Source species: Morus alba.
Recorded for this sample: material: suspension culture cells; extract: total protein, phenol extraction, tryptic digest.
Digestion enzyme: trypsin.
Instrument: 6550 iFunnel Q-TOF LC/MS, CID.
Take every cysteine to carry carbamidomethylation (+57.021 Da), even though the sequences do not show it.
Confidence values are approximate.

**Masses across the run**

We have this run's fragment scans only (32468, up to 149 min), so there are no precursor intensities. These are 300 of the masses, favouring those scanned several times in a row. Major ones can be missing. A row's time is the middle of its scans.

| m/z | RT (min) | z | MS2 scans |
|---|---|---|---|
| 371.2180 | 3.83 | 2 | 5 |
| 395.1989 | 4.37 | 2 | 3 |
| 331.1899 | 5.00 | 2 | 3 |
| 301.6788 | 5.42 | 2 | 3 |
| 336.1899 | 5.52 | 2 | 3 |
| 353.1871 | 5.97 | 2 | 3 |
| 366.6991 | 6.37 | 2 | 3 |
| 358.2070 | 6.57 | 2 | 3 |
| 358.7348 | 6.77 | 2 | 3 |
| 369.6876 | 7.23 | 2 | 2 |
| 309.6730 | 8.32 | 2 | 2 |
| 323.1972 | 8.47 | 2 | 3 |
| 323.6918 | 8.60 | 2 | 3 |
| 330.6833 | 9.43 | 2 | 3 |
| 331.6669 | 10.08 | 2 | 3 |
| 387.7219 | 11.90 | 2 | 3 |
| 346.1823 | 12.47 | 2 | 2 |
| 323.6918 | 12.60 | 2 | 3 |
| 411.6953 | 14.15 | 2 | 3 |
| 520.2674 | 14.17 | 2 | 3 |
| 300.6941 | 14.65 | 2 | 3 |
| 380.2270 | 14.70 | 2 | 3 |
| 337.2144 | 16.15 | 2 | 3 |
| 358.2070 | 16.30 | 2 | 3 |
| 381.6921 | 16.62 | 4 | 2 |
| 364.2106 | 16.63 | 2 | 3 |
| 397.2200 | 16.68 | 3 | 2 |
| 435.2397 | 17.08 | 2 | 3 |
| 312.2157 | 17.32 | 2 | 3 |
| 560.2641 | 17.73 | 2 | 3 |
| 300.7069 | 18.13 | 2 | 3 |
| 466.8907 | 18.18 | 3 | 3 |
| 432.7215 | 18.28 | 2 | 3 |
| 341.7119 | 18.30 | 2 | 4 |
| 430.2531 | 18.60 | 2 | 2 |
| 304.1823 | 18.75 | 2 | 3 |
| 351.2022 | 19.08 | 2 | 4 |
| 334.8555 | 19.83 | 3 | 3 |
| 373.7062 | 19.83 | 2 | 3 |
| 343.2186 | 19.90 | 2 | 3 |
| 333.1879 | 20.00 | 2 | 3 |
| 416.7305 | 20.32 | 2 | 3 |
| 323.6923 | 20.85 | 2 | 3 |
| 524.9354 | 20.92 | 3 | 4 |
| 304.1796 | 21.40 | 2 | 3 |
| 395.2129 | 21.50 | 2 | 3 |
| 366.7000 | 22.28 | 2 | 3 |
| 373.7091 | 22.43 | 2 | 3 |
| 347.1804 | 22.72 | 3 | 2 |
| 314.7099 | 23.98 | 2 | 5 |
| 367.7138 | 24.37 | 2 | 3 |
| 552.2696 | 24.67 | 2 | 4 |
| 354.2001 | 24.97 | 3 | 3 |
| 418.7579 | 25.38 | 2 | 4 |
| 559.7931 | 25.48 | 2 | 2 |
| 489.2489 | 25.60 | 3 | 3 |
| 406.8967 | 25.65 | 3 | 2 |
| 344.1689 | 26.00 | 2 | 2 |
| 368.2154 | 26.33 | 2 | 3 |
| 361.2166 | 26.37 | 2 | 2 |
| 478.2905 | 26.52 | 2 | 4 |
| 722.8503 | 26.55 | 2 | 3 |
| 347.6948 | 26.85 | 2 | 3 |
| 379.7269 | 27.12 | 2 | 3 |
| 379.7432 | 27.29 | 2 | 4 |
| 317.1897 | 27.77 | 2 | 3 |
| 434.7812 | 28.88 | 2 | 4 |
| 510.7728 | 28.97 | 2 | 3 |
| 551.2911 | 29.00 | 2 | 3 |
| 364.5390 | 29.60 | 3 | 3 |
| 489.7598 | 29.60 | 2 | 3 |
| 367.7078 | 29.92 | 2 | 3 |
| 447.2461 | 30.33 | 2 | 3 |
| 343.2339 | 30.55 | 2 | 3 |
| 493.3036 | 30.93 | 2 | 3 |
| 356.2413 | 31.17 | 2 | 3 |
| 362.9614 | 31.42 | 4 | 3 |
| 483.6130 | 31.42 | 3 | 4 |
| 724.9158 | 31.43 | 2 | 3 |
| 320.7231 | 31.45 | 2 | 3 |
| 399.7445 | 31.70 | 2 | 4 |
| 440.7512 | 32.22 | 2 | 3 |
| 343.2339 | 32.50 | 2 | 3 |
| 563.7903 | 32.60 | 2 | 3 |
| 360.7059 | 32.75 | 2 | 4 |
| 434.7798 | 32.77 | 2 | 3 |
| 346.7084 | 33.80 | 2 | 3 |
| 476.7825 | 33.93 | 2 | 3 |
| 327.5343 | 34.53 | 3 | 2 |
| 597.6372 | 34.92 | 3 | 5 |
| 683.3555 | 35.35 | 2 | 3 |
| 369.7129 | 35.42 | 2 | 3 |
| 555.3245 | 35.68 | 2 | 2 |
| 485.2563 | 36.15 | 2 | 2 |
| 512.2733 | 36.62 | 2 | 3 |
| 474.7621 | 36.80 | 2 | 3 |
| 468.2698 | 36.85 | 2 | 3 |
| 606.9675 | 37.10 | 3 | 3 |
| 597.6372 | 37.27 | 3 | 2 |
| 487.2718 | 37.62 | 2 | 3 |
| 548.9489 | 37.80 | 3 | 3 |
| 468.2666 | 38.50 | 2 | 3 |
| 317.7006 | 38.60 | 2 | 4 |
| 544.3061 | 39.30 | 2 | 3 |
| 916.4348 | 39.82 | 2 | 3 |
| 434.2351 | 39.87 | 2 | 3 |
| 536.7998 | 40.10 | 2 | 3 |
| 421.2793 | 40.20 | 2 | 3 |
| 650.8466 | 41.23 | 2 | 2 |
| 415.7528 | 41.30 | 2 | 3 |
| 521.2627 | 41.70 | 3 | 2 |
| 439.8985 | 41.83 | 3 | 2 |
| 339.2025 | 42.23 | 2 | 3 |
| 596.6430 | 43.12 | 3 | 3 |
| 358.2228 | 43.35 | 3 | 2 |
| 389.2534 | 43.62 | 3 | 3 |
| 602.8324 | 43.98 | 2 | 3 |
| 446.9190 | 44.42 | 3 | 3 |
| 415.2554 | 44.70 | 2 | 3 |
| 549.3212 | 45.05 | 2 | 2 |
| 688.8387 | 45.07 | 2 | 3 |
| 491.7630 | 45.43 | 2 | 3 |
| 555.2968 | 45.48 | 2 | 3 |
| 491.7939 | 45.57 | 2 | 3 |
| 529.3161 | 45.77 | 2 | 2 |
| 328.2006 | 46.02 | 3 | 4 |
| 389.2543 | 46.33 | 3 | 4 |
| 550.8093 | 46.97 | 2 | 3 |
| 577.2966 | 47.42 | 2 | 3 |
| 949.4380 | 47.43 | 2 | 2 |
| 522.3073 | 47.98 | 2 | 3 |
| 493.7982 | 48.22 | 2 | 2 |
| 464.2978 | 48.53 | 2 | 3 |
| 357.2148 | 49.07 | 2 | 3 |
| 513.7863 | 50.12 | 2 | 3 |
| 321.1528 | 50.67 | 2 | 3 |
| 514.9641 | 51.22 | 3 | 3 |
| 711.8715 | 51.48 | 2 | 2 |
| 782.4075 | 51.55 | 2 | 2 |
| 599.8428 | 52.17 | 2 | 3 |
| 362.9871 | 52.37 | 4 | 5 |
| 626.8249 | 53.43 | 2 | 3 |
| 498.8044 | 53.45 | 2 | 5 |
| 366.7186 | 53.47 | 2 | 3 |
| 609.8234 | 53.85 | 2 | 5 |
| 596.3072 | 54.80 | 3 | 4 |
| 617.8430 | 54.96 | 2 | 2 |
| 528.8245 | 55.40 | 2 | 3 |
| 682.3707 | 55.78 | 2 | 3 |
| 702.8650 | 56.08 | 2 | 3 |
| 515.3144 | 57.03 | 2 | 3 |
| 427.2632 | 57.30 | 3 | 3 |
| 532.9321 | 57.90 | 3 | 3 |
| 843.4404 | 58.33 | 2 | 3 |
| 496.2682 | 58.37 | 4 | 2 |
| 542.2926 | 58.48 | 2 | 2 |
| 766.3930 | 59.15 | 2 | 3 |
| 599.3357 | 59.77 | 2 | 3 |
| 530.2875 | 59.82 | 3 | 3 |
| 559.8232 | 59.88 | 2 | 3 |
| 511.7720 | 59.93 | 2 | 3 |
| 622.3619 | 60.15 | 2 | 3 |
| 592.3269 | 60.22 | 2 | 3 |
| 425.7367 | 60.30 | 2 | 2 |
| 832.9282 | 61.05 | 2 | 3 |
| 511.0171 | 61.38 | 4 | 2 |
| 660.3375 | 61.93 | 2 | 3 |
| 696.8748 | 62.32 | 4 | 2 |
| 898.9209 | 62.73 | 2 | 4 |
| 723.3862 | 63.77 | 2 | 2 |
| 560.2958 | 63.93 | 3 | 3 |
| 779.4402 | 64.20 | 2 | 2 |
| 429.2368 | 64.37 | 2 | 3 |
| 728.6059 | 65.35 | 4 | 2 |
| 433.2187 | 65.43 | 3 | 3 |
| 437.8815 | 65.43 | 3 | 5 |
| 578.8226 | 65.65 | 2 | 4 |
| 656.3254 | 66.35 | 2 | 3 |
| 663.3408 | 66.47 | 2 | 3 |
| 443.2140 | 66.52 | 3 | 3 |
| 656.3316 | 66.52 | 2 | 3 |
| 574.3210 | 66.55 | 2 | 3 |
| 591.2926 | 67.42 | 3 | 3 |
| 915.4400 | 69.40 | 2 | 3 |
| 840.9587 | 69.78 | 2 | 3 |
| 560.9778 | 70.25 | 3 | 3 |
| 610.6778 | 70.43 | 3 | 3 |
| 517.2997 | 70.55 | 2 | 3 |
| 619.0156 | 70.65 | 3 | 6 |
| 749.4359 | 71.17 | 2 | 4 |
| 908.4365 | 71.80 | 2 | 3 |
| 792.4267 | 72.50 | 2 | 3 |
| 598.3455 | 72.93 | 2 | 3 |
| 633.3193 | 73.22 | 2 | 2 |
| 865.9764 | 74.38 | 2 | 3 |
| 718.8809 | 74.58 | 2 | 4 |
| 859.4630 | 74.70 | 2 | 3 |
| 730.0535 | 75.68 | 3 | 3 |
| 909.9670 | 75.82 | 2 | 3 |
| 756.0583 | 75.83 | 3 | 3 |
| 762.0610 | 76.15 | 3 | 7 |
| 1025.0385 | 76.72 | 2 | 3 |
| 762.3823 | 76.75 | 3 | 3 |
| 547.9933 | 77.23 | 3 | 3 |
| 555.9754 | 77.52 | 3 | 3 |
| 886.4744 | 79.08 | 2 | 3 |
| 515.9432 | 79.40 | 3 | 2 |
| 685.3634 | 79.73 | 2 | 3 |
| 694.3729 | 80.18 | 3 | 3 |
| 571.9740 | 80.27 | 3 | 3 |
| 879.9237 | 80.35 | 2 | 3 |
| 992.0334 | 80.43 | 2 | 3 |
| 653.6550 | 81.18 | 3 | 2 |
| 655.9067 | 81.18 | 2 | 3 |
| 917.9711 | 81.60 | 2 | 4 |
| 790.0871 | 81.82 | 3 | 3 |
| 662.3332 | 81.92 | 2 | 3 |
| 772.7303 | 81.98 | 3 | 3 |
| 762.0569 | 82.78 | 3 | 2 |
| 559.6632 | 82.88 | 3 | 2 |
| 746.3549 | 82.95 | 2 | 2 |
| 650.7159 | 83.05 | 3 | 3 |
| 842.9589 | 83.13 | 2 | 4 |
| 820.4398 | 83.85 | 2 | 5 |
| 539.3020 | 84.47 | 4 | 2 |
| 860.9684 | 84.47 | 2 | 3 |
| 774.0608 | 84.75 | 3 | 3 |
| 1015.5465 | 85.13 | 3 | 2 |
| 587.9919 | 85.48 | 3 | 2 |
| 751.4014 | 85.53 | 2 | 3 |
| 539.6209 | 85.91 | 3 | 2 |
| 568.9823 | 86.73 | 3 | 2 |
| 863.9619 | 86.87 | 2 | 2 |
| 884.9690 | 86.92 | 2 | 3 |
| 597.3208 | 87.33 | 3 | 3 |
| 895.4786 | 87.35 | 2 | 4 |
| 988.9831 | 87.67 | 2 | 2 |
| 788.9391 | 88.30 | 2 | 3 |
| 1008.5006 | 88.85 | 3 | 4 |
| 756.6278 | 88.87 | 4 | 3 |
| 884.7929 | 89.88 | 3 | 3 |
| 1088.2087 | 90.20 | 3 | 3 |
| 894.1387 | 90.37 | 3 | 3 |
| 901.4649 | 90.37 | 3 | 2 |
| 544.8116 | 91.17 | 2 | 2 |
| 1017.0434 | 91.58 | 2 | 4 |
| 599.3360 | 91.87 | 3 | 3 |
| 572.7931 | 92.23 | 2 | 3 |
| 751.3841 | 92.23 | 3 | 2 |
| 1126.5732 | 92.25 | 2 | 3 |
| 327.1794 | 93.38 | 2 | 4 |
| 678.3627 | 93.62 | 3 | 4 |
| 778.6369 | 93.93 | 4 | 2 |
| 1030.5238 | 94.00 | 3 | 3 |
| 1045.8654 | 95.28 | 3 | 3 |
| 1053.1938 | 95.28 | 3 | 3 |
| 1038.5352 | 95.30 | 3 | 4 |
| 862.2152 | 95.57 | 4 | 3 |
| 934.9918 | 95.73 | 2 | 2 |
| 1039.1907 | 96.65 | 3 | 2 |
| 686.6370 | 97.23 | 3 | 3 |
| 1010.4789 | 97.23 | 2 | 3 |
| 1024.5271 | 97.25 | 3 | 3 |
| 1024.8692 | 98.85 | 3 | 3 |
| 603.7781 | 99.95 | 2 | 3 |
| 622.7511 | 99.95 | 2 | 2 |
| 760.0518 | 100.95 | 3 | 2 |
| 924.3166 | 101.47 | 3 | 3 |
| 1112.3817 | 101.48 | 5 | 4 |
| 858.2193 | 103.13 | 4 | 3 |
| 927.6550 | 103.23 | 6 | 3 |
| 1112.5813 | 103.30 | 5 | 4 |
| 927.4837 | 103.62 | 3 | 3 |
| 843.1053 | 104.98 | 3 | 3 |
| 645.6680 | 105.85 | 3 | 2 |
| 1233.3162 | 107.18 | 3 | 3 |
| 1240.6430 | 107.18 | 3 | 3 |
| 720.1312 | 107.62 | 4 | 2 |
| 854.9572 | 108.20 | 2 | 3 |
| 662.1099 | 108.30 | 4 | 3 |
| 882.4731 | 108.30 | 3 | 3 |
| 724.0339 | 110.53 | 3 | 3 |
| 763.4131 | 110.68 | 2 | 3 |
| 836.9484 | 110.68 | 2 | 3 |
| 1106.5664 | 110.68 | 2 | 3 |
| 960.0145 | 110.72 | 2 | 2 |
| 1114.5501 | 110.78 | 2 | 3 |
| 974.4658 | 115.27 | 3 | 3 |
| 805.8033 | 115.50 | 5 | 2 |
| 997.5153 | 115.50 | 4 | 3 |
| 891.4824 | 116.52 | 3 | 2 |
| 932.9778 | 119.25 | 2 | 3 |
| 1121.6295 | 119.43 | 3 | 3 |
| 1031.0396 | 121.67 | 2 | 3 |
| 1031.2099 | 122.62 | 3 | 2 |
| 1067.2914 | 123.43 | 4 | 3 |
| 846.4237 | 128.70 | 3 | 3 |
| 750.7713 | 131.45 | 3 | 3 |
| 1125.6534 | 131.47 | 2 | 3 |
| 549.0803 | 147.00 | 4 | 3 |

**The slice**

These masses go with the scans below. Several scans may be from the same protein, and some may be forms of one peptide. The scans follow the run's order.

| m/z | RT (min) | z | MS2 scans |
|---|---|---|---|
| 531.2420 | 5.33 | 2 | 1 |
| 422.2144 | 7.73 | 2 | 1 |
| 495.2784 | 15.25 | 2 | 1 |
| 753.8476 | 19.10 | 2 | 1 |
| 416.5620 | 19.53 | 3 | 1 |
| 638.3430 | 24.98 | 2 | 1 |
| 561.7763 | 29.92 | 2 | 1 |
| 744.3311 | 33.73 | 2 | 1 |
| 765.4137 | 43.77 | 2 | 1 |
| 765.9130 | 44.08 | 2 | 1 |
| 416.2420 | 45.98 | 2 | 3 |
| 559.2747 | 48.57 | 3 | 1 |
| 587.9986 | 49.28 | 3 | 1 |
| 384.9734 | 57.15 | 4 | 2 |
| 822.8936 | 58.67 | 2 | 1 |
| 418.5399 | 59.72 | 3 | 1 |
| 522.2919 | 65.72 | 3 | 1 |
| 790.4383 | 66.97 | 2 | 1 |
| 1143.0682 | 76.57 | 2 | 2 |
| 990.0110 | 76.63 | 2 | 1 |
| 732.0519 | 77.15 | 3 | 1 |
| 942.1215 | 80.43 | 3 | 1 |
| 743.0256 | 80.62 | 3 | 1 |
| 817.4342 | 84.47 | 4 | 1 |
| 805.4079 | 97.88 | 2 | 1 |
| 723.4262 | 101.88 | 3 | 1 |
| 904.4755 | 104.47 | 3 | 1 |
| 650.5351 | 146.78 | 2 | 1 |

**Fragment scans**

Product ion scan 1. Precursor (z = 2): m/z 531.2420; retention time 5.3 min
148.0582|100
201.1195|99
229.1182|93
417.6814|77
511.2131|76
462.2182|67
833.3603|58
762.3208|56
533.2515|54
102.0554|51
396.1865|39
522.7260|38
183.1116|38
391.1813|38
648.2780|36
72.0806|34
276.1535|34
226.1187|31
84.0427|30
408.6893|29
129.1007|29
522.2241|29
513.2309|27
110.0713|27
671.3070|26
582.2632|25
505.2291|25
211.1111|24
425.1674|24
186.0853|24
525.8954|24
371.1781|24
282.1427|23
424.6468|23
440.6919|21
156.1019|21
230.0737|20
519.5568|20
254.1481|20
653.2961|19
Peak assignments:
m/z 72.08: imm V
m/z 84.04: imm E-H2O
m/z 102.06: a(1)
m/z 148.06: y(1)
m/z 186.09: int AN
m/z 201.12: a(2)
m/z 211.11: b(2)-H2O
m/z 229.12: b(2)
m/z 230.07: int ND
m/z 276.15: y(2)
m/z 282.14: b(3)-H2O
m/z 391.18: y(3)
m/z 396.19: b(4)-H2O
m/z 462.22: y(4)
m/z 511.21: b(5)-H2O
m/z 522.22: precursor-H2O++
m/z 522.73: precursor-NH3++
m/z 533.25: y(5)
m/z 648.28: y(6)
m/z 653.30: b(7)-H2O
m/z 671.31: b(7)
m/z 762.32: y(7)
m/z 833.36: y(8)
Proposed peptide: EVANDAADKE, probability 0.99
Source protein: Mitochondrial pyruvate carrier (L484_012453, W9R8X9, Morus notabilis)

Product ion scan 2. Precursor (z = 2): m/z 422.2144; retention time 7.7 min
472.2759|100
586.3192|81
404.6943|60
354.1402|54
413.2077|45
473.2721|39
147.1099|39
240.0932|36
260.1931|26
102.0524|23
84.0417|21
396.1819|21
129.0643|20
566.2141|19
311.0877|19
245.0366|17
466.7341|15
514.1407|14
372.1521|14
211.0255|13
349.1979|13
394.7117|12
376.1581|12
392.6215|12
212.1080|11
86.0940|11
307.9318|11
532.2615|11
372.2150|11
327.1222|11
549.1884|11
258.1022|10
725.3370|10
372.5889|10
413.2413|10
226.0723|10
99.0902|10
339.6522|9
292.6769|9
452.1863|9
Peak assignments:
m/z 86.09: imm L/I
m/z 147.11: y(1)
m/z 240.09: b(2)-H2O
m/z 260.19: y(2)
m/z 354.14: b(3)-H2O
m/z 372.15: b(3)
m/z 413.21: precursor-H2O++
m/z 452.19: b(4)-NH3
m/z 472.28: y(4)
m/z 566.21: b(5)-H2O
m/z 586.32: y(5)
Proposed peptide: EQNPDIK, probability 0.95
Source protein: Cysteine synthase (L484_006184, W9QVD8, Morus notabilis)

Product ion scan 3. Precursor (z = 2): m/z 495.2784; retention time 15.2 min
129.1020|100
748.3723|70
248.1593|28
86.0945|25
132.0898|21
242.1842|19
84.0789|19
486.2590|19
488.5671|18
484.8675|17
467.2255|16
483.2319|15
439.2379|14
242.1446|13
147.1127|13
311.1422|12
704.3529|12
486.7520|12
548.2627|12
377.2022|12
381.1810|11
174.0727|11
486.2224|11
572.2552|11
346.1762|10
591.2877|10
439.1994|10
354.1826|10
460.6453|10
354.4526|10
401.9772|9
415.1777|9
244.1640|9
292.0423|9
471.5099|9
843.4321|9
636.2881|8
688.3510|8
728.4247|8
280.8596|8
Peak assignments:
m/z 86.09: imm L/I
m/z 129.10: y(1)-H2O
m/z 147.11: y(1)
m/z 242.18: b(2)
m/z 248.16: y(2)
m/z 377.20: y(3)
m/z 748.37: y(6)
m/z 843.43: b(7)
Proposed peptide: IKIEEETK, probability 0.65
Source protein: CS domain-containing protein (L484_006823, W9RP37, Morus notabilis), if the peptide is right

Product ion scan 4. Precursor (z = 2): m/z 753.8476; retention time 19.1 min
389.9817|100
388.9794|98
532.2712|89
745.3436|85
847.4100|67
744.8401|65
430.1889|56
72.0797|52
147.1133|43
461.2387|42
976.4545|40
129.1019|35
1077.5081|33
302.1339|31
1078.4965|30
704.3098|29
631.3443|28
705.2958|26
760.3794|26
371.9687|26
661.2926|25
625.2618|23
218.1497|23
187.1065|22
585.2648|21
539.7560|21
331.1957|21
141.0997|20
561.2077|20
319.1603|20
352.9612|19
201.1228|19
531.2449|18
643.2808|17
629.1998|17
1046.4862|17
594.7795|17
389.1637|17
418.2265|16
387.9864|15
Peak assignments:
m/z 72.08: imm V
m/z 129.10: y(1)-H2O
m/z 147.11: y(1)
m/z 187.11: b(2)
m/z 201.12: y(2)-NH3
m/z 218.15: y(2)
m/z 302.13: b(3)
m/z 430.19: b(4)
m/z 461.24: y(4)
m/z 531.24: b(5)
m/z 532.27: y(5)
m/z 594.78: y(11)-NH3++
m/z 631.34: y(6)
m/z 704.31: y(13)++
m/z 744.84: precursor-H2O++
m/z 745.34: precursor-NH3++
m/z 760.38: y(7)
m/z 847.41: y(8)
m/z 976.45: y(9)
m/z 1077.51: y(10)
Proposed peptide: VSDQTESEVADQAK, probability 0.99
Source protein: Mitochondrial pyruvate carrier (L484_012453, W9R8X9, Morus notabilis)

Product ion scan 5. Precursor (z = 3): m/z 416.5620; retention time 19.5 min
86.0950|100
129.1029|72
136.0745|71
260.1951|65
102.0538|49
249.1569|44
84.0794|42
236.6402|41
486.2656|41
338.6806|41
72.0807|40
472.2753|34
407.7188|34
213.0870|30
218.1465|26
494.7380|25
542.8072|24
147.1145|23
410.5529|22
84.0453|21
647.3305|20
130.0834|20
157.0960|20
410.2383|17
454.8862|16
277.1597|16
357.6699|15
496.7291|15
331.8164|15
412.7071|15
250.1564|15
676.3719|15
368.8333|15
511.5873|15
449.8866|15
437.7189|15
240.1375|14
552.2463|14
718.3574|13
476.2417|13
Against scan 2, the neutral mass is about 404.25 Da heavier. Shared peaks include scan 2's y(1), y(2) and y(4).
Peak assignments:
m/z 84.05: imm E-H2O
m/z 86.10: imm L/I
m/z 102.05: imm E
m/z 129.10: y(1)-H2O
m/z 136.07: imm Y
m/z 147.11: y(1)
m/z 213.09: int PD
m/z 236.64: y(4)++
m/z 249.16: a(2)
m/z 260.20: y(2)
m/z 277.16: b(2)
m/z 410.55: precursor-H2O+++
m/z 472.28: y(4)
m/z 486.27: y(8)++
m/z 494.74: b(8)++
m/z 542.81: y(9)++
Proposed peptide: YLKEQNPDIK, probability 0.95
Source protein: Cysteine synthase (L484_006184, W9QVD8, Morus notabilis)

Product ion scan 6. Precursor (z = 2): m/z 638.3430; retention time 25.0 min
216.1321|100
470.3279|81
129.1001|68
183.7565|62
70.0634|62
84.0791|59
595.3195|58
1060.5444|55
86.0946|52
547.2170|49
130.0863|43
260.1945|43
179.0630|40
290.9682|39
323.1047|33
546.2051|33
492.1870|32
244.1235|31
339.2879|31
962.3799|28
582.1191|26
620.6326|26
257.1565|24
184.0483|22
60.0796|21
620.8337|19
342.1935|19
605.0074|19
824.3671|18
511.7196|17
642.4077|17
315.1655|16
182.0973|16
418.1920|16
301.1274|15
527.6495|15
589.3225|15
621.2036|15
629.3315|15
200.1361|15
Peak assignments:
m/z 70.06: imm P
m/z 84.08: imm K-NH3
m/z 86.09: imm L/I
m/z 129.10: y(1)-H2O
m/z 130.09: y(1)-NH3
m/z 216.13: b(2)
m/z 260.19: y(2)
m/z 418.19: b(4)
m/z 470.33: y(4)
m/z 629.33: precursor-H2O++
m/z 642.41: y(6)
m/z 1060.54: y(10)
Proposed peptide: SKDSSEATPLLK, probability 0.90
Source protein: Mitochondrial pyruvate carrier (L484_012453, W9R8X9, Morus notabilis)

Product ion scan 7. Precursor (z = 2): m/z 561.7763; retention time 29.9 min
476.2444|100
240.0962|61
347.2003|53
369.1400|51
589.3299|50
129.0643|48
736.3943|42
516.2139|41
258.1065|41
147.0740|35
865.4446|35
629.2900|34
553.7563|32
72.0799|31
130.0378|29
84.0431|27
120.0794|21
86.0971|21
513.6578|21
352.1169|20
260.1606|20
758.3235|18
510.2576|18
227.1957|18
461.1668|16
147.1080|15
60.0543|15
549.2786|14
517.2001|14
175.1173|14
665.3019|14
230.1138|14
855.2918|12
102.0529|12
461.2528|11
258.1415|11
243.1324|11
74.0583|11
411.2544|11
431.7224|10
Peak assignments: nothing assigned
Proposed peptide: no peptide assigned

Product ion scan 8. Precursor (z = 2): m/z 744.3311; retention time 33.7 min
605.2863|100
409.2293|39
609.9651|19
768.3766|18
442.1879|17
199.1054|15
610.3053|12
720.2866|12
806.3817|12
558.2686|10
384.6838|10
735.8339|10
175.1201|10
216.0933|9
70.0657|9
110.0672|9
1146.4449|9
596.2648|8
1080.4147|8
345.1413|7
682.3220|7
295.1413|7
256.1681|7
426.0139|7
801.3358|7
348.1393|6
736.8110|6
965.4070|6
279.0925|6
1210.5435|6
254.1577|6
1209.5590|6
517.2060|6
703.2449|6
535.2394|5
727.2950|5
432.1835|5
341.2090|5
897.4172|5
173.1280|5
Peak assignments:
m/z 70.07: imm P
m/z 175.12: y(1)
m/z 199.11: int PT
m/z 279.09: b(2)
m/z 345.14: int TNE
m/z 409.23: y(3)
m/z 605.29: y(10)++
m/z 703.24: b(6)-NH3
m/z 720.29: b(6)
m/z 768.38: y(6)
m/z 897.42: y(7)
m/z 1209.56: y(10)
Proposed peptide: YDPTNEPFDPHR, probability 0.90
Source protein: Mitochondrial pyruvate carrier (L484_012453, W9R8X9, Morus notabilis)

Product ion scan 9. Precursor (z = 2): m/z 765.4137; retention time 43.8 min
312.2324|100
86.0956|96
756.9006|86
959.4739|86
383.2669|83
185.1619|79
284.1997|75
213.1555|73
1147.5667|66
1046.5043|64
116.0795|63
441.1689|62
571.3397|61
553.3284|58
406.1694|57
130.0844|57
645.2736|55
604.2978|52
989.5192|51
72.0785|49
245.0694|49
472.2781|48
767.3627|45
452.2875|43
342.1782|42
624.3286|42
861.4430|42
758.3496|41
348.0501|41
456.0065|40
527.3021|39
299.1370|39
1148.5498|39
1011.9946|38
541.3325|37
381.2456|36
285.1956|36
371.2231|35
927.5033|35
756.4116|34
Peak assignments:
m/z 72.08: imm V
m/z 86.10: imm L/I
m/z 284.20: b(3)
m/z 383.27: b(4)
m/z 541.33: b(6)
m/z 604.30: y(6)
m/z 756.41: b(9)
m/z 756.90: precursor-NH3++
m/z 861.44: y(9)
m/z 989.52: y(11)
m/z 1046.50: y(12)
m/z 1147.57: y(13)
Proposed peptide: VAIVTGGASGIGEATAR, probability 0.90
Source protein: Momilactone A synthase (L484_010100, W9SZB8, Morus notabilis)

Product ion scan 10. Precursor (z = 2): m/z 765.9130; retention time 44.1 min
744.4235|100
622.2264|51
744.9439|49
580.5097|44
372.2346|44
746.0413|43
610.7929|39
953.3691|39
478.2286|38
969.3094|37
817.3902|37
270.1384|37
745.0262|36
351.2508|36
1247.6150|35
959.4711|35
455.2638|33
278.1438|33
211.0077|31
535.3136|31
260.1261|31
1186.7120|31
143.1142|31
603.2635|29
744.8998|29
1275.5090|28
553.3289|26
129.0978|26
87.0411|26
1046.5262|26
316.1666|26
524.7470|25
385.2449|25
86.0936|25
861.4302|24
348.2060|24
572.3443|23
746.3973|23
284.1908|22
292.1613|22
Peak assignments:
m/z 86.09: imm L/I
m/z 861.43: y(9)
m/z 1046.53: y(12)
Proposed peptide: VAIVTGGASGIGEATAR as its M+1 isotope, probability 0.60
Source protein: Momilactone A synthase (L484_010100, W9SZB8, Morus notabilis), if the peptide is right

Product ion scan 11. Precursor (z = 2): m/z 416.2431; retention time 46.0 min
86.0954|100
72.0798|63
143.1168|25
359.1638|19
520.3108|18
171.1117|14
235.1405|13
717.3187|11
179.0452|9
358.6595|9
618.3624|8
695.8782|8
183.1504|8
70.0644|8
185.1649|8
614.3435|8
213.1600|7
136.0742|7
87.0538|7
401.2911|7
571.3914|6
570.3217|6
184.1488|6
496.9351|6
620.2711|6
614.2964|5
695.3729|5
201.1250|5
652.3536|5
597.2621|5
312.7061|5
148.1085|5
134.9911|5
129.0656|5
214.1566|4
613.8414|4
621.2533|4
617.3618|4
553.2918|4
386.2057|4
Peak assignments: nothing assigned
Proposed peptide: no peptide assigned

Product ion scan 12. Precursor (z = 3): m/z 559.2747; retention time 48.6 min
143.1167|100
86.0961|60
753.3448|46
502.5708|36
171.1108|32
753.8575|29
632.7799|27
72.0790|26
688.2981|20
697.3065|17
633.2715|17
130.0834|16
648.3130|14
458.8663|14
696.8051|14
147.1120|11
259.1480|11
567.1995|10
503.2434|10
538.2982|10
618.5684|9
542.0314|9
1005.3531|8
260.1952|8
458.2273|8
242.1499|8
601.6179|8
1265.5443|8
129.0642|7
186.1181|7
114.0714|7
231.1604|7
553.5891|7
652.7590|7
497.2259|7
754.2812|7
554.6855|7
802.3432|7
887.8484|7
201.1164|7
Peak assignments:
m/z 72.08: imm V
m/z 86.10: imm L/I
m/z 130.08: y(1)-NH3
m/z 143.12: a(2)
m/z 147.11: y(1)
m/z 171.11: b(2)
m/z 242.15: int IQ
m/z 553.59: precursor-NH3+++
m/z 632.78: y(10)++
m/z 688.30: y(11)-NH3++
m/z 696.81: y(11)++
m/z 697.31: y(11)++ M+1
m/z 753.34: y(12)++
Proposed peptide: AVIQLDEMHEAYEK, probability 0.90
Source protein: Protein lap1 (L484_002065, W9RS06, Morus notabilis)

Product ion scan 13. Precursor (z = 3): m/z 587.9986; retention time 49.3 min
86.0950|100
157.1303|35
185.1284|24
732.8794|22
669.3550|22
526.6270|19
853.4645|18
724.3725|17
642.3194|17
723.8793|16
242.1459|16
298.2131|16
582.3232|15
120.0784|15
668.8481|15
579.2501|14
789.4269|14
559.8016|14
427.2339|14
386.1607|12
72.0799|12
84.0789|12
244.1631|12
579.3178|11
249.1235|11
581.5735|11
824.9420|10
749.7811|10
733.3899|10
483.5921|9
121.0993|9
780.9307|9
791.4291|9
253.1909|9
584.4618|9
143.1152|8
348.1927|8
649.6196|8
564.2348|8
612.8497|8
Peak assignments:
m/z 72.08: imm V
m/z 86.10: imm L/I
m/z 185.13: b(2)
m/z 298.21: b(3)
m/z 427.23: y(8)++
m/z 579.32: b(6)-H2O
m/z 582.32: precursor-NH3+++
m/z 668.85: y(14)++
m/z 669.36: y(14)++ M+1
m/z 723.88: y(15)-H2O++
m/z 724.37: y(15)-NH3++
m/z 732.88: y(15)++
m/z 780.93: y(16)-NH3++
m/z 789.43: y(16)++
m/z 824.94: y(17)++
m/z 853.46: y(8)
Proposed peptide: LAIQNGAAGIIVSNHGAR, probability 0.90
Source protein: (S)-2-hydroxy-acid oxidase (L484_021638, W9SH54, Morus notabilis)

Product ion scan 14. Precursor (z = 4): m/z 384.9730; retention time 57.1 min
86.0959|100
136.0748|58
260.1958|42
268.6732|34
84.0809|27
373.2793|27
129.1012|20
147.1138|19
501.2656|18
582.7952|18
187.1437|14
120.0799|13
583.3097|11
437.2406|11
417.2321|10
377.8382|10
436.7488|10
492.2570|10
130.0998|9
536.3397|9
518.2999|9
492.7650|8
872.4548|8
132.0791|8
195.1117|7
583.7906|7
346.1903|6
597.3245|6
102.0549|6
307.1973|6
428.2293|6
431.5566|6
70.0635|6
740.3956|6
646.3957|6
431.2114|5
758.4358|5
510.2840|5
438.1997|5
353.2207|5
Peak assignments:
m/z 70.06: imm P
m/z 84.08: imm K-NH3
m/z 86.10: imm L/I
m/z 102.05: imm E
m/z 120.08: imm F
m/z 129.10: y(1)-H2O
m/z 136.07: imm Y
m/z 147.11: y(1)
m/z 187.14: y(3)++
m/z 260.20: y(2)
m/z 268.67: y(4)++
m/z 373.28: y(3)
m/z 428.23: b(7)-NH3++
m/z 436.75: b(7)++
m/z 437.24: y(7)-H2O++
m/z 492.26: b(8)-H2O++
m/z 492.77: b(8)-NH3++
m/z 501.27: b(8)++
m/z 510.28: y(8)++
m/z 518.30: b(4)
m/z 536.34: y(4)
m/z 582.80: b(9)++
m/z 646.40: b(5)
Proposed peptide: KFELKPEEYILK, probability 0.99
Source protein: Aspartic proteinase (L484_008067, W9RRG4, Morus notabilis)

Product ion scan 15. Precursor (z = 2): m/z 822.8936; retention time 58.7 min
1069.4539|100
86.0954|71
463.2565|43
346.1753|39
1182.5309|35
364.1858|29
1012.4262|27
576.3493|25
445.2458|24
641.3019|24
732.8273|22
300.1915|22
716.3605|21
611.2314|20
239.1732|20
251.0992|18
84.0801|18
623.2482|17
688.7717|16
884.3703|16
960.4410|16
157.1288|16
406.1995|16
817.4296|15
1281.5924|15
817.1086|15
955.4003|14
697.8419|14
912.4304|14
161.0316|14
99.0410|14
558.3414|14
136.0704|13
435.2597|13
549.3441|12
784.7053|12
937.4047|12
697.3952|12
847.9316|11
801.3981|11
Peak assignments:
m/z 86.10: imm L/I
m/z 251.10: b(2)
m/z 300.19: int SIV
m/z 346.18: b(3)-H2O
m/z 364.19: b(3)
m/z 406.20: y(4)
m/z 435.26: a(4)
m/z 445.25: b(4)-H2O
m/z 463.26: b(4)
m/z 576.35: b(5)
m/z 623.25: y(6)
m/z 641.30: y(13)++
m/z 697.84: y(14)++
m/z 884.37: y(8)
m/z 937.40: y(9)-H2O
m/z 955.40: y(9)
m/z 1012.43: y(10)
m/z 1069.45: y(11)
m/z 1182.53: y(12)
m/z 1281.59: y(13)
Proposed peptide: YSIVIGGANFGCGSSR, probability 0.99
Source protein: 3-isopropylmalate dehydratase small subunit (L484_024082, W9RQ13, Morus notabilis)

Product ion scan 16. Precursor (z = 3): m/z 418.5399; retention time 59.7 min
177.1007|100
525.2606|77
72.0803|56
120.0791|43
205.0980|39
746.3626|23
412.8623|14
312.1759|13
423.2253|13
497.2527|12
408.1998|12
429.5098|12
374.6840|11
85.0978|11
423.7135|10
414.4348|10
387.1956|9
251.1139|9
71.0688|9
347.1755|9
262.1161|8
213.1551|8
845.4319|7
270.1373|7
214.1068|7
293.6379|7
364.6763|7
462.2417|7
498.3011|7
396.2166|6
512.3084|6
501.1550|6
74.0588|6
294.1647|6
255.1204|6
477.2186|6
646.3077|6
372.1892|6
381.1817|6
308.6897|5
Peak assignments:
m/z 72.08: imm V
m/z 120.08: imm F
m/z 177.10: a(2)
m/z 205.10: b(2)
m/z 214.11: y(3)++
m/z 262.12: b(3)
m/z 312.18: y(2)
m/z 364.68: y(6)-H2O++
m/z 412.86: precursor-NH3+++
m/z 423.23: y(7)++
m/z 525.26: y(9)++
m/z 746.36: y(6)
m/z 845.43: y(7)
Proposed peptide: GFGFVTFADHR, probability 0.99
Source protein: Glycine-rich RNA-binding, abscisic acid-inducible protein (L484_022564, W9R877, Morus notabilis)

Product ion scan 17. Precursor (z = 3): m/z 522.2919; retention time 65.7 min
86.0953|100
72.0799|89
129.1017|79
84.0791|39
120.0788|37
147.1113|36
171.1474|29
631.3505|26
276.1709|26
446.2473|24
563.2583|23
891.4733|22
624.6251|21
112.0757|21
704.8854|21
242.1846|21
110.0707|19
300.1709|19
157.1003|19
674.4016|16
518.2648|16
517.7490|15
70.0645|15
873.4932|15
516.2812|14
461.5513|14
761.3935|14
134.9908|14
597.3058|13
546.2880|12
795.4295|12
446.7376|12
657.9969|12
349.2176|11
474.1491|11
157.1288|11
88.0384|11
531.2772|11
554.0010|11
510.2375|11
Peak assignments:
m/z 70.06: imm P
m/z 84.08: imm K-NH3
m/z 86.10: imm L/I
m/z 120.08: imm F
m/z 129.10: a(1)
m/z 147.11: y(1)
m/z 242.18: y(2)-H2O
m/z 276.17: a(2)
m/z 446.25: y(7)++
m/z 516.28: precursor-H2O+++
m/z 546.29: b(4)
m/z 631.35: y(10)++
m/z 704.89: y(11)++
m/z 891.47: y(7)
Proposed peptide: (+27.99)-KFELKPEEYILK, probability 0.30 or K(+27.99)FELKPEEYILK, probability 0.10
Source protein: Aspartic proteinase (L484_008067, W9RRG4, Morus notabilis), if the peptide is right

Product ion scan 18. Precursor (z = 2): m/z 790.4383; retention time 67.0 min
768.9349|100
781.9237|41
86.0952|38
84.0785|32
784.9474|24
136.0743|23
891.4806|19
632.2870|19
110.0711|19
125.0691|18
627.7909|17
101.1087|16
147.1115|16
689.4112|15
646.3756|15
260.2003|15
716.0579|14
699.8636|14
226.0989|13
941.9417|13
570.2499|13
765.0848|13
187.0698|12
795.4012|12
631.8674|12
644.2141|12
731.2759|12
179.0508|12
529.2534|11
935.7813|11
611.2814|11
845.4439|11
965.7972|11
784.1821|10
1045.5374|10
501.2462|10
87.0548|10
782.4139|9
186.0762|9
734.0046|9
Peak assignments: nothing assigned
Proposed peptide: no reliable match

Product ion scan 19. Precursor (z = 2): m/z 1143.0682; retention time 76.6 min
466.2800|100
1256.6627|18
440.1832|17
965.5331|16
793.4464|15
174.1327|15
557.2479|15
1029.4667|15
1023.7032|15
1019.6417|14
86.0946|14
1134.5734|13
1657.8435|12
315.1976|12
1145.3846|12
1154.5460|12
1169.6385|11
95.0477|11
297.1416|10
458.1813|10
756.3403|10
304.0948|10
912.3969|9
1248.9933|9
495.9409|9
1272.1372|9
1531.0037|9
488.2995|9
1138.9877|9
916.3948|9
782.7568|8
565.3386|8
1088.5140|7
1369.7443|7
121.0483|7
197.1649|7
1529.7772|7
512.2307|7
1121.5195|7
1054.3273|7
Peak assignments:
m/z 86.09: imm L/I
m/z 440.18: b(5)-H2O
m/z 458.18: b(5)
m/z 466.28: y(4)
m/z 557.25: b(6)
m/z 565.34: y(5)
m/z 756.34: b(8)
m/z 793.45: y(7)
m/z 916.39: b(9)
m/z 965.53: y(9)
m/z 1029.47: b(10)
m/z 1134.57: precursor-NH3++
m/z 1169.64: y(11)
m/z 1256.66: y(12)
m/z 1369.74: y(13)
m/z 1529.78: y(14)
m/z 1657.84: y(15)
Proposed peptide: VGEGDVAQCISGFTALDVPPPR, probability 0.99
Source protein: Aspartic proteinase (L484_008067, W9RRG4, Morus notabilis)

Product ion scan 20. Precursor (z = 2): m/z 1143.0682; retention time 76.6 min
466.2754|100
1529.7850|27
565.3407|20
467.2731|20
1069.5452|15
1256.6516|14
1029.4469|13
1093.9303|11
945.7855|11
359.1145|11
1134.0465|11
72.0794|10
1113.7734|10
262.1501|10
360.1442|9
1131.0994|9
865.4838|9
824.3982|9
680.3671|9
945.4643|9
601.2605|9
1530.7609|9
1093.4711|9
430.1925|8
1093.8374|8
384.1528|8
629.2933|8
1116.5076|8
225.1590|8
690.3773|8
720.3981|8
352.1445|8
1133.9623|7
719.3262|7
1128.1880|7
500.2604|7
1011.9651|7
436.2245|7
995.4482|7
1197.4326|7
The same precursor as scan 19 and at about the same time. The peaks in common include scan 19's b(10), y(4), y(5), y(12) and y(14).
Peak assignments:
m/z 72.08: imm V
m/z 359.11: int GEGD
m/z 466.28: y(4)
m/z 565.34: y(5)
m/z 680.37: y(6)
m/z 1029.45: b(10)
m/z 1116.51: b(11)
m/z 1134.05: precursor-H2O++
m/z 1256.65: y(12)
m/z 1529.79: y(14)
Proposed peptide: VGEGDVAQCISGFTALDVPPPR, probability 0.90
Source protein: Aspartic proteinase (L484_008067, W9RRG4, Morus notabilis)

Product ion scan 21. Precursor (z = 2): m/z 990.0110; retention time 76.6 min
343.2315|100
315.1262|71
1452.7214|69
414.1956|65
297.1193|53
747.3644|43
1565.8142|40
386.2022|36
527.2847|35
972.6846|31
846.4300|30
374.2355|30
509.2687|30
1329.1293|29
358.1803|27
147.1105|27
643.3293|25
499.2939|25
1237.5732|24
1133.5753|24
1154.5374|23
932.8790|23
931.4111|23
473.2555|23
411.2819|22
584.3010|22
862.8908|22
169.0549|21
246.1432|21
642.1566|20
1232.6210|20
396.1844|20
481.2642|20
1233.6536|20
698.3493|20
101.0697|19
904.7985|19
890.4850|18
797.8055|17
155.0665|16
Peak assignments:
m/z 101.07: imm Q
m/z 147.11: y(1)
m/z 297.12: b(3)-H2O
m/z 315.13: b(3)
m/z 343.23: y(3)
m/z 386.20: a(4)
m/z 396.18: b(4)-H2O
m/z 414.20: b(4)
m/z 509.27: b(5)-H2O
m/z 527.28: b(5)
m/z 584.30: b(6)
m/z 698.35: y(12)++
m/z 747.36: b(7)
m/z 846.43: b(8)
m/z 890.49: y(8)
m/z 1133.58: y(10)
m/z 1232.62: y(11)
m/z 1452.72: y(13)
m/z 1565.81: y(14)
Proposed peptide: EGQVIGYVDQFGTELPVK, probability 0.99
Source protein: Lipoyl-binding domain-containing protein (L484_012276, W9QJ96, Morus notabilis)

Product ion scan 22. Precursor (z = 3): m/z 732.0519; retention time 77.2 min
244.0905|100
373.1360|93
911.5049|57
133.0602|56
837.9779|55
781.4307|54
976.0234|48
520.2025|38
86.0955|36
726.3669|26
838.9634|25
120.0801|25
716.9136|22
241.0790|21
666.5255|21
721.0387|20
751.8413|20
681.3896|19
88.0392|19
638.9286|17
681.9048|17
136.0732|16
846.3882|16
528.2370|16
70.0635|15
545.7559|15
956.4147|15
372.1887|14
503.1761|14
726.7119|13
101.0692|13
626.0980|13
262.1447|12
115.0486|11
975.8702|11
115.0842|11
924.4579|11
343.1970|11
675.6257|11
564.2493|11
Peak assignments:
m/z 70.06: imm P
m/z 86.10: imm L/I
m/z 88.04: a(1)
m/z 101.07: imm Q
m/z 120.08: imm F
m/z 244.09: b(2)
m/z 373.14: b(3)
m/z 503.18: b(4)-NH3
m/z 520.20: b(4)
m/z 545.76: b(9)++
m/z 681.39: y(12)++
m/z 716.91: y(13)++
m/z 726.37: precursor-NH3+++
m/z 781.43: y(14)++
m/z 837.98: y(15)++
m/z 911.50: y(16)++
m/z 976.02: y(17)++
Proposed peptide: DQEFIEATREPSITFLVAK, probability 0.90
Source protein: Aspartic proteinase (L484_008067, W9RRG4, Morus notabilis)

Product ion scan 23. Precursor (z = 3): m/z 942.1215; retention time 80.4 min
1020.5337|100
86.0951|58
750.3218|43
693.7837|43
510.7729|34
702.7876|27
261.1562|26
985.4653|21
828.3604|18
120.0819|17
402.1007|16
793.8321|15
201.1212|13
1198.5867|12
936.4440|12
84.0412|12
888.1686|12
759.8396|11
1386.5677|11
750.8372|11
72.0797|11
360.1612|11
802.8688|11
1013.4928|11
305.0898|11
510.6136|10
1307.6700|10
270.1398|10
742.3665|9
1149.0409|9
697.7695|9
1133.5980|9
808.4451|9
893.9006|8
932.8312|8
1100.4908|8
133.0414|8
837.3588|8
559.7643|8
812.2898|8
Peak assignments:
m/z 72.08: imm V
m/z 86.10: imm L/I
m/z 120.08: imm F
m/z 133.04: imm C(cam)
m/z 201.12: int SL
m/z 261.16: y(3)
m/z 305.09: int CGS
m/z 510.77: y(10)++
m/z 808.45: y(8)
m/z 936.44: precursor-NH3+++
m/z 985.47: b(10)
m/z 1020.53: y(10)
m/z 1100.49: b(11)
m/z 1133.60: y(11)
m/z 1307.67: y(13)
m/z 1386.57: b(14)-H2O
Proposed peptide: LPSPM(+15.99)GESAVDCGSLSSLPDVSFTIGGK, probability 0.90
Source protein: Aspartic proteinase (L484_008067, W9RRG4, Morus notabilis)

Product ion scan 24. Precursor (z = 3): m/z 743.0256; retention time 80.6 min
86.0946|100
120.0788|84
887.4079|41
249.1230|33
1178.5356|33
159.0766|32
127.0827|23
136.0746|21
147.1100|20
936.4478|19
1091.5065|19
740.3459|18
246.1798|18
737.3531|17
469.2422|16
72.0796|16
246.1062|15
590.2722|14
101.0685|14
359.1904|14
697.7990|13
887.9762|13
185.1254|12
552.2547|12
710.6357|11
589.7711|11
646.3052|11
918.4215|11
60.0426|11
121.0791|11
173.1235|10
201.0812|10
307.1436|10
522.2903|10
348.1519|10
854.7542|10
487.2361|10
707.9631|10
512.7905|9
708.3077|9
Peak assignments:
m/z 72.08: imm V
m/z 86.09: imm L/I
m/z 120.08: imm F
m/z 136.07: imm Y
m/z 147.11: y(1)
m/z 159.08: b(2)
m/z 246.11: b(3)
m/z 246.18: y(2)
m/z 359.19: b(4)
m/z 469.24: b(5)-H2O
m/z 589.77: y(10)++
m/z 590.27: y(10)++ M+1
m/z 646.31: y(11)++
m/z 737.35: precursor-NH3+++
m/z 740.35: y(6)
m/z 887.41: y(7)
m/z 918.42: b(10)-H2O
m/z 936.45: b(10)
m/z 1091.51: y(9)
m/z 1178.54: y(10)
Proposed peptide: SASIQYGTGAISGFFSEDYVK, probability 0.99
Source protein: Aspartic proteinase (L484_008067, W9RRG4, Morus notabilis)

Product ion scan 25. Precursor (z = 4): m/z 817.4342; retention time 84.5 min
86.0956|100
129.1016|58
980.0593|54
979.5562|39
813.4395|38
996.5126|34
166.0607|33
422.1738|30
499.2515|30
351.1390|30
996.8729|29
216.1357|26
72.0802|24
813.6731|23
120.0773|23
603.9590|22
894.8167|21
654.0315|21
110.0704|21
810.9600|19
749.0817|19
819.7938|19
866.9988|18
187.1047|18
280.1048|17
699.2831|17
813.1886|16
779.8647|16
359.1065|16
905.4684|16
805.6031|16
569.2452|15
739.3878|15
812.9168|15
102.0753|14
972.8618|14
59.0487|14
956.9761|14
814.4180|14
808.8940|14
Peak assignments: nothing assigned
Proposed peptide: not identified

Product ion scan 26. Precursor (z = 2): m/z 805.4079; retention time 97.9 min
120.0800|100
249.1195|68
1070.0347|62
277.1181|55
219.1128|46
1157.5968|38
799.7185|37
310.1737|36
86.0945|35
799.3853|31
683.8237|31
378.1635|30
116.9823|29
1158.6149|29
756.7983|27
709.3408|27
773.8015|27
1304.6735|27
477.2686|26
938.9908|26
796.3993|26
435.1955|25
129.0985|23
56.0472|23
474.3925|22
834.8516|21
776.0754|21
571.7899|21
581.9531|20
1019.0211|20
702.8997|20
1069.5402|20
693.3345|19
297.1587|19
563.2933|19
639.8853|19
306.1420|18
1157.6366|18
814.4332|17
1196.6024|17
Peak assignments:
m/z 86.09: imm L/I
m/z 120.08: imm F
m/z 219.11: b(2)
m/z 306.14: b(3)
m/z 310.17: y(2)
m/z 378.16: int FET
m/z 435.20: b(4)-H2O
m/z 796.40: b(7)
m/z 814.43: y(6)
m/z 1157.60: y(9)
m/z 1304.67: y(10)
Proposed peptide: FASFETIVEYIYK, probability 0.90
Source protein: Phosphate carrier protein (L484_008699, W9R8T3, Morus notabilis)

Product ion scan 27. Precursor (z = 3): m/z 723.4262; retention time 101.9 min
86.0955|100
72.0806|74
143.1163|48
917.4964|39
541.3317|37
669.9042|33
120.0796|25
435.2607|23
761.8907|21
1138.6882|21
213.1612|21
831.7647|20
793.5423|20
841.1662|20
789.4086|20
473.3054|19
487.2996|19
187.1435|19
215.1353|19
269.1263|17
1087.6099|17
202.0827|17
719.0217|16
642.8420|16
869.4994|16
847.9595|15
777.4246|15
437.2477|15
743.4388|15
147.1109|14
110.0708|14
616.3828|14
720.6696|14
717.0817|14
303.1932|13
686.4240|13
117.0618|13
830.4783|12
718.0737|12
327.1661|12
Peak assignments:
m/z 72.08: imm V
m/z 86.10: imm L/I
m/z 147.11: y(1)
m/z 187.14: a(2)
m/z 213.16: int LV
m/z 215.14: b(2)
m/z 435.26: b(8)++
m/z 473.31: y(5)
m/z 541.33: b(10)++
m/z 669.90: b(13)++
m/z 686.42: y(8)
m/z 743.44: y(9)
m/z 830.48: y(10)
m/z 869.50: b(8)
m/z 917.50: y(11)
m/z 1087.61: y(13)
m/z 1138.69: b(11)
Proposed peptide: TLALK(+43.01)EGLLVGISSGAAAAAAIK, probability 0.30
Source protein: Cysteine synthase (L484_006184, W9QVD8, Morus notabilis), if the peptide is right

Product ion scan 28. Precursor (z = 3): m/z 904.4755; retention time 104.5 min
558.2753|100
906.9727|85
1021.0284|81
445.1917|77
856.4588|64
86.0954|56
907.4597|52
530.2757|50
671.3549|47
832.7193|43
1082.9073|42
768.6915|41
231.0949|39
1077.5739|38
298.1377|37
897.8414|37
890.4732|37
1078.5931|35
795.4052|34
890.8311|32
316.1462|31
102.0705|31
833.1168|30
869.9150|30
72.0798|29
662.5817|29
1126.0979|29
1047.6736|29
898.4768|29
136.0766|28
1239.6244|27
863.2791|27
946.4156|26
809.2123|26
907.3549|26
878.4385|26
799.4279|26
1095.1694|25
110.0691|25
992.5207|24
Peak assignments:
m/z 72.08: imm V
m/z 86.10: imm L/I
m/z 110.07: imm H
m/z 136.08: imm Y
m/z 231.09: int TE
m/z 298.14: b(3)-H2O
m/z 316.15: b(3)
m/z 445.19: b(4)
m/z 558.28: b(5)
m/z 671.35: b(6)
m/z 799.43: y(21)+++
m/z 898.48: precursor-H2O+++
m/z 906.97: y(16)++
m/z 992.52: y(17)++
m/z 1021.03: y(18)++
m/z 1077.57: y(19)++
m/z 1239.62: y(11)
Proposed peptide: DVTELIGK(+43.01)TPLVYLNHVVDGCVAR, probability 0.40
Source protein: Cysteine synthase (L484_006184, W9QVD8, Morus notabilis), if the peptide is right

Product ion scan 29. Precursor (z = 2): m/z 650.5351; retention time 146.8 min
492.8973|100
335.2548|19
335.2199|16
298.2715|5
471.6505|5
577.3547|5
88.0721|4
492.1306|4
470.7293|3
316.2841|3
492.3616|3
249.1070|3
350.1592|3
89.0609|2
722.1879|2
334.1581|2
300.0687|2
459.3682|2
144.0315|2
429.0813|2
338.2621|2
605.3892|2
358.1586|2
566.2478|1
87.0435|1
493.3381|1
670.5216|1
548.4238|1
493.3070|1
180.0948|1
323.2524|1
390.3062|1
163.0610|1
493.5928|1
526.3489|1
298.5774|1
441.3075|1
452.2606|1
Peak assignments: nothing assigned
Proposed peptide: not identified

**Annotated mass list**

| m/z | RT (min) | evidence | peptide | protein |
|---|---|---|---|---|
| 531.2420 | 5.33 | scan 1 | EVANDAADKE | Mitochondrial pyruvate carrier (W9R8X9) |
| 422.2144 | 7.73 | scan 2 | EQNPDIK | Cysteine synthase (W9QVD8) |
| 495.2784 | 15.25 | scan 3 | IKIEEETK (uncertain) | CS domain-containing protein (W9RP37), if the peptide is right |
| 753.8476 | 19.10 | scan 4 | VSDQTESEVADQAK | Mitochondrial pyruvate carrier (W9R8X9) |
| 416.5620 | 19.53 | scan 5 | YLKEQNPDIK | Cysteine synthase (W9QVD8) |
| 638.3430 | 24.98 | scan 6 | SKDSSEATPLLK | Mitochondrial pyruvate carrier (W9R8X9) |
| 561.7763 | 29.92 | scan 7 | not assigned | - |
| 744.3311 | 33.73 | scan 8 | YDPTNEPFDPHR | Mitochondrial pyruvate carrier (W9R8X9) |
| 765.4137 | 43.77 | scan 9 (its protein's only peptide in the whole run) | VAIVTGGASGIGEATAR | Momilactone A synthase (W9SZB8) (rests on one peptide) |
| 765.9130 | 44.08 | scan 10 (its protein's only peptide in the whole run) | VAIVTGGASGIGEATAR as its M+1 isotope (uncertain) | Momilactone A synthase (W9SZB8), if the peptide is right (rests on one peptide) |
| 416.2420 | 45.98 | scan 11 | not assigned | - |
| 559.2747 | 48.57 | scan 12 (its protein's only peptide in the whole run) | AVIQLDEMHEAYEK | Protein lap1 (W9RS06) (rests on one peptide) |
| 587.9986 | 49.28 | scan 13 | LAIQNGAAGIIVSNHGAR | (S)-2-hydroxy-acid oxidase (W9SH54) |
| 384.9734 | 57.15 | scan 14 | KFELKPEEYILK | Aspartic proteinase (W9RRG4) |
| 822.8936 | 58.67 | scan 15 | YSIVIGGANFGCGSSR | 3-isopropylmalate dehydratase small subunit (W9RQ13) |
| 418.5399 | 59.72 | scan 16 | GFGFVTFADHR | Glycine-rich RNA-binding, abscisic acid-inducible protein (W9R877) |
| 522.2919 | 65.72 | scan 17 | (+27.99)-KFELKPEEYILK (only a guess) | Aspartic proteinase (W9RRG4), if the peptide is right |
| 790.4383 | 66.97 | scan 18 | not assigned | - |
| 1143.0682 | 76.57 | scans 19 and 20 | VGEGDVAQCISGFTALDVPPPR | Aspartic proteinase (W9RRG4) |
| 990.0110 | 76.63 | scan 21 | EGQVIGYVDQFGTELPVK | Lipoyl-binding domain-containing protein (W9QJ96) |
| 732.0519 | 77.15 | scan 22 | DQEFIEATREPSITFLVAK | Aspartic proteinase (W9RRG4) |
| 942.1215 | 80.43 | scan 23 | LPSPM(+15.99)GESAVDCGSLSSLPDVSFTIGGK | Aspartic proteinase (W9RRG4) |
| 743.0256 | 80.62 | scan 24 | SASIQYGTGAISGFFSEDYVK | Aspartic proteinase (W9RRG4) |
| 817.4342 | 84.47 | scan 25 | not assigned | - |
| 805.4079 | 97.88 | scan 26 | FASFETIVEYIYK | Phosphate carrier protein (W9R8T3) |
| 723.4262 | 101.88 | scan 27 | TLALK(+43.01)EGLLVGISSGAAAAAAIK (only a guess) | Cysteine synthase (W9QVD8), if the peptide is right |
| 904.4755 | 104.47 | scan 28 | DVTELIGK(+43.01)TPLVYLNHVVDGCVAR (only a guess) | Cysteine synthase (W9QVD8), if the peptide is right |
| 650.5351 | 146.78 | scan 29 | not assigned | - |

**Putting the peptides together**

- Scans 1, 4, 6 and 8: 4 peptides of Mitochondrial pyruvate carrier (L484_012453, W9R8X9, Morus notabilis). These scans cover residues 169-182, 307-318, 343-354 and 396-405 of its 405 residues.
- Scans 2 and 5: 2 peptides of Cysteine synthase (L484_006184, W9QVD8, Morus notabilis). These scans cover residues 195-204 of its 325 residues. Scans 27 and 28 may belong here too.
- Scans 14, 19, 20, 22, 23 and 24: 5 peptides of Aspartic proteinase (L484_008067, W9RRG4, Morus notabilis). These scans cover residues 147-167, 175-193 and 422-483 of its 514 residues. Scan 17 may belong here too.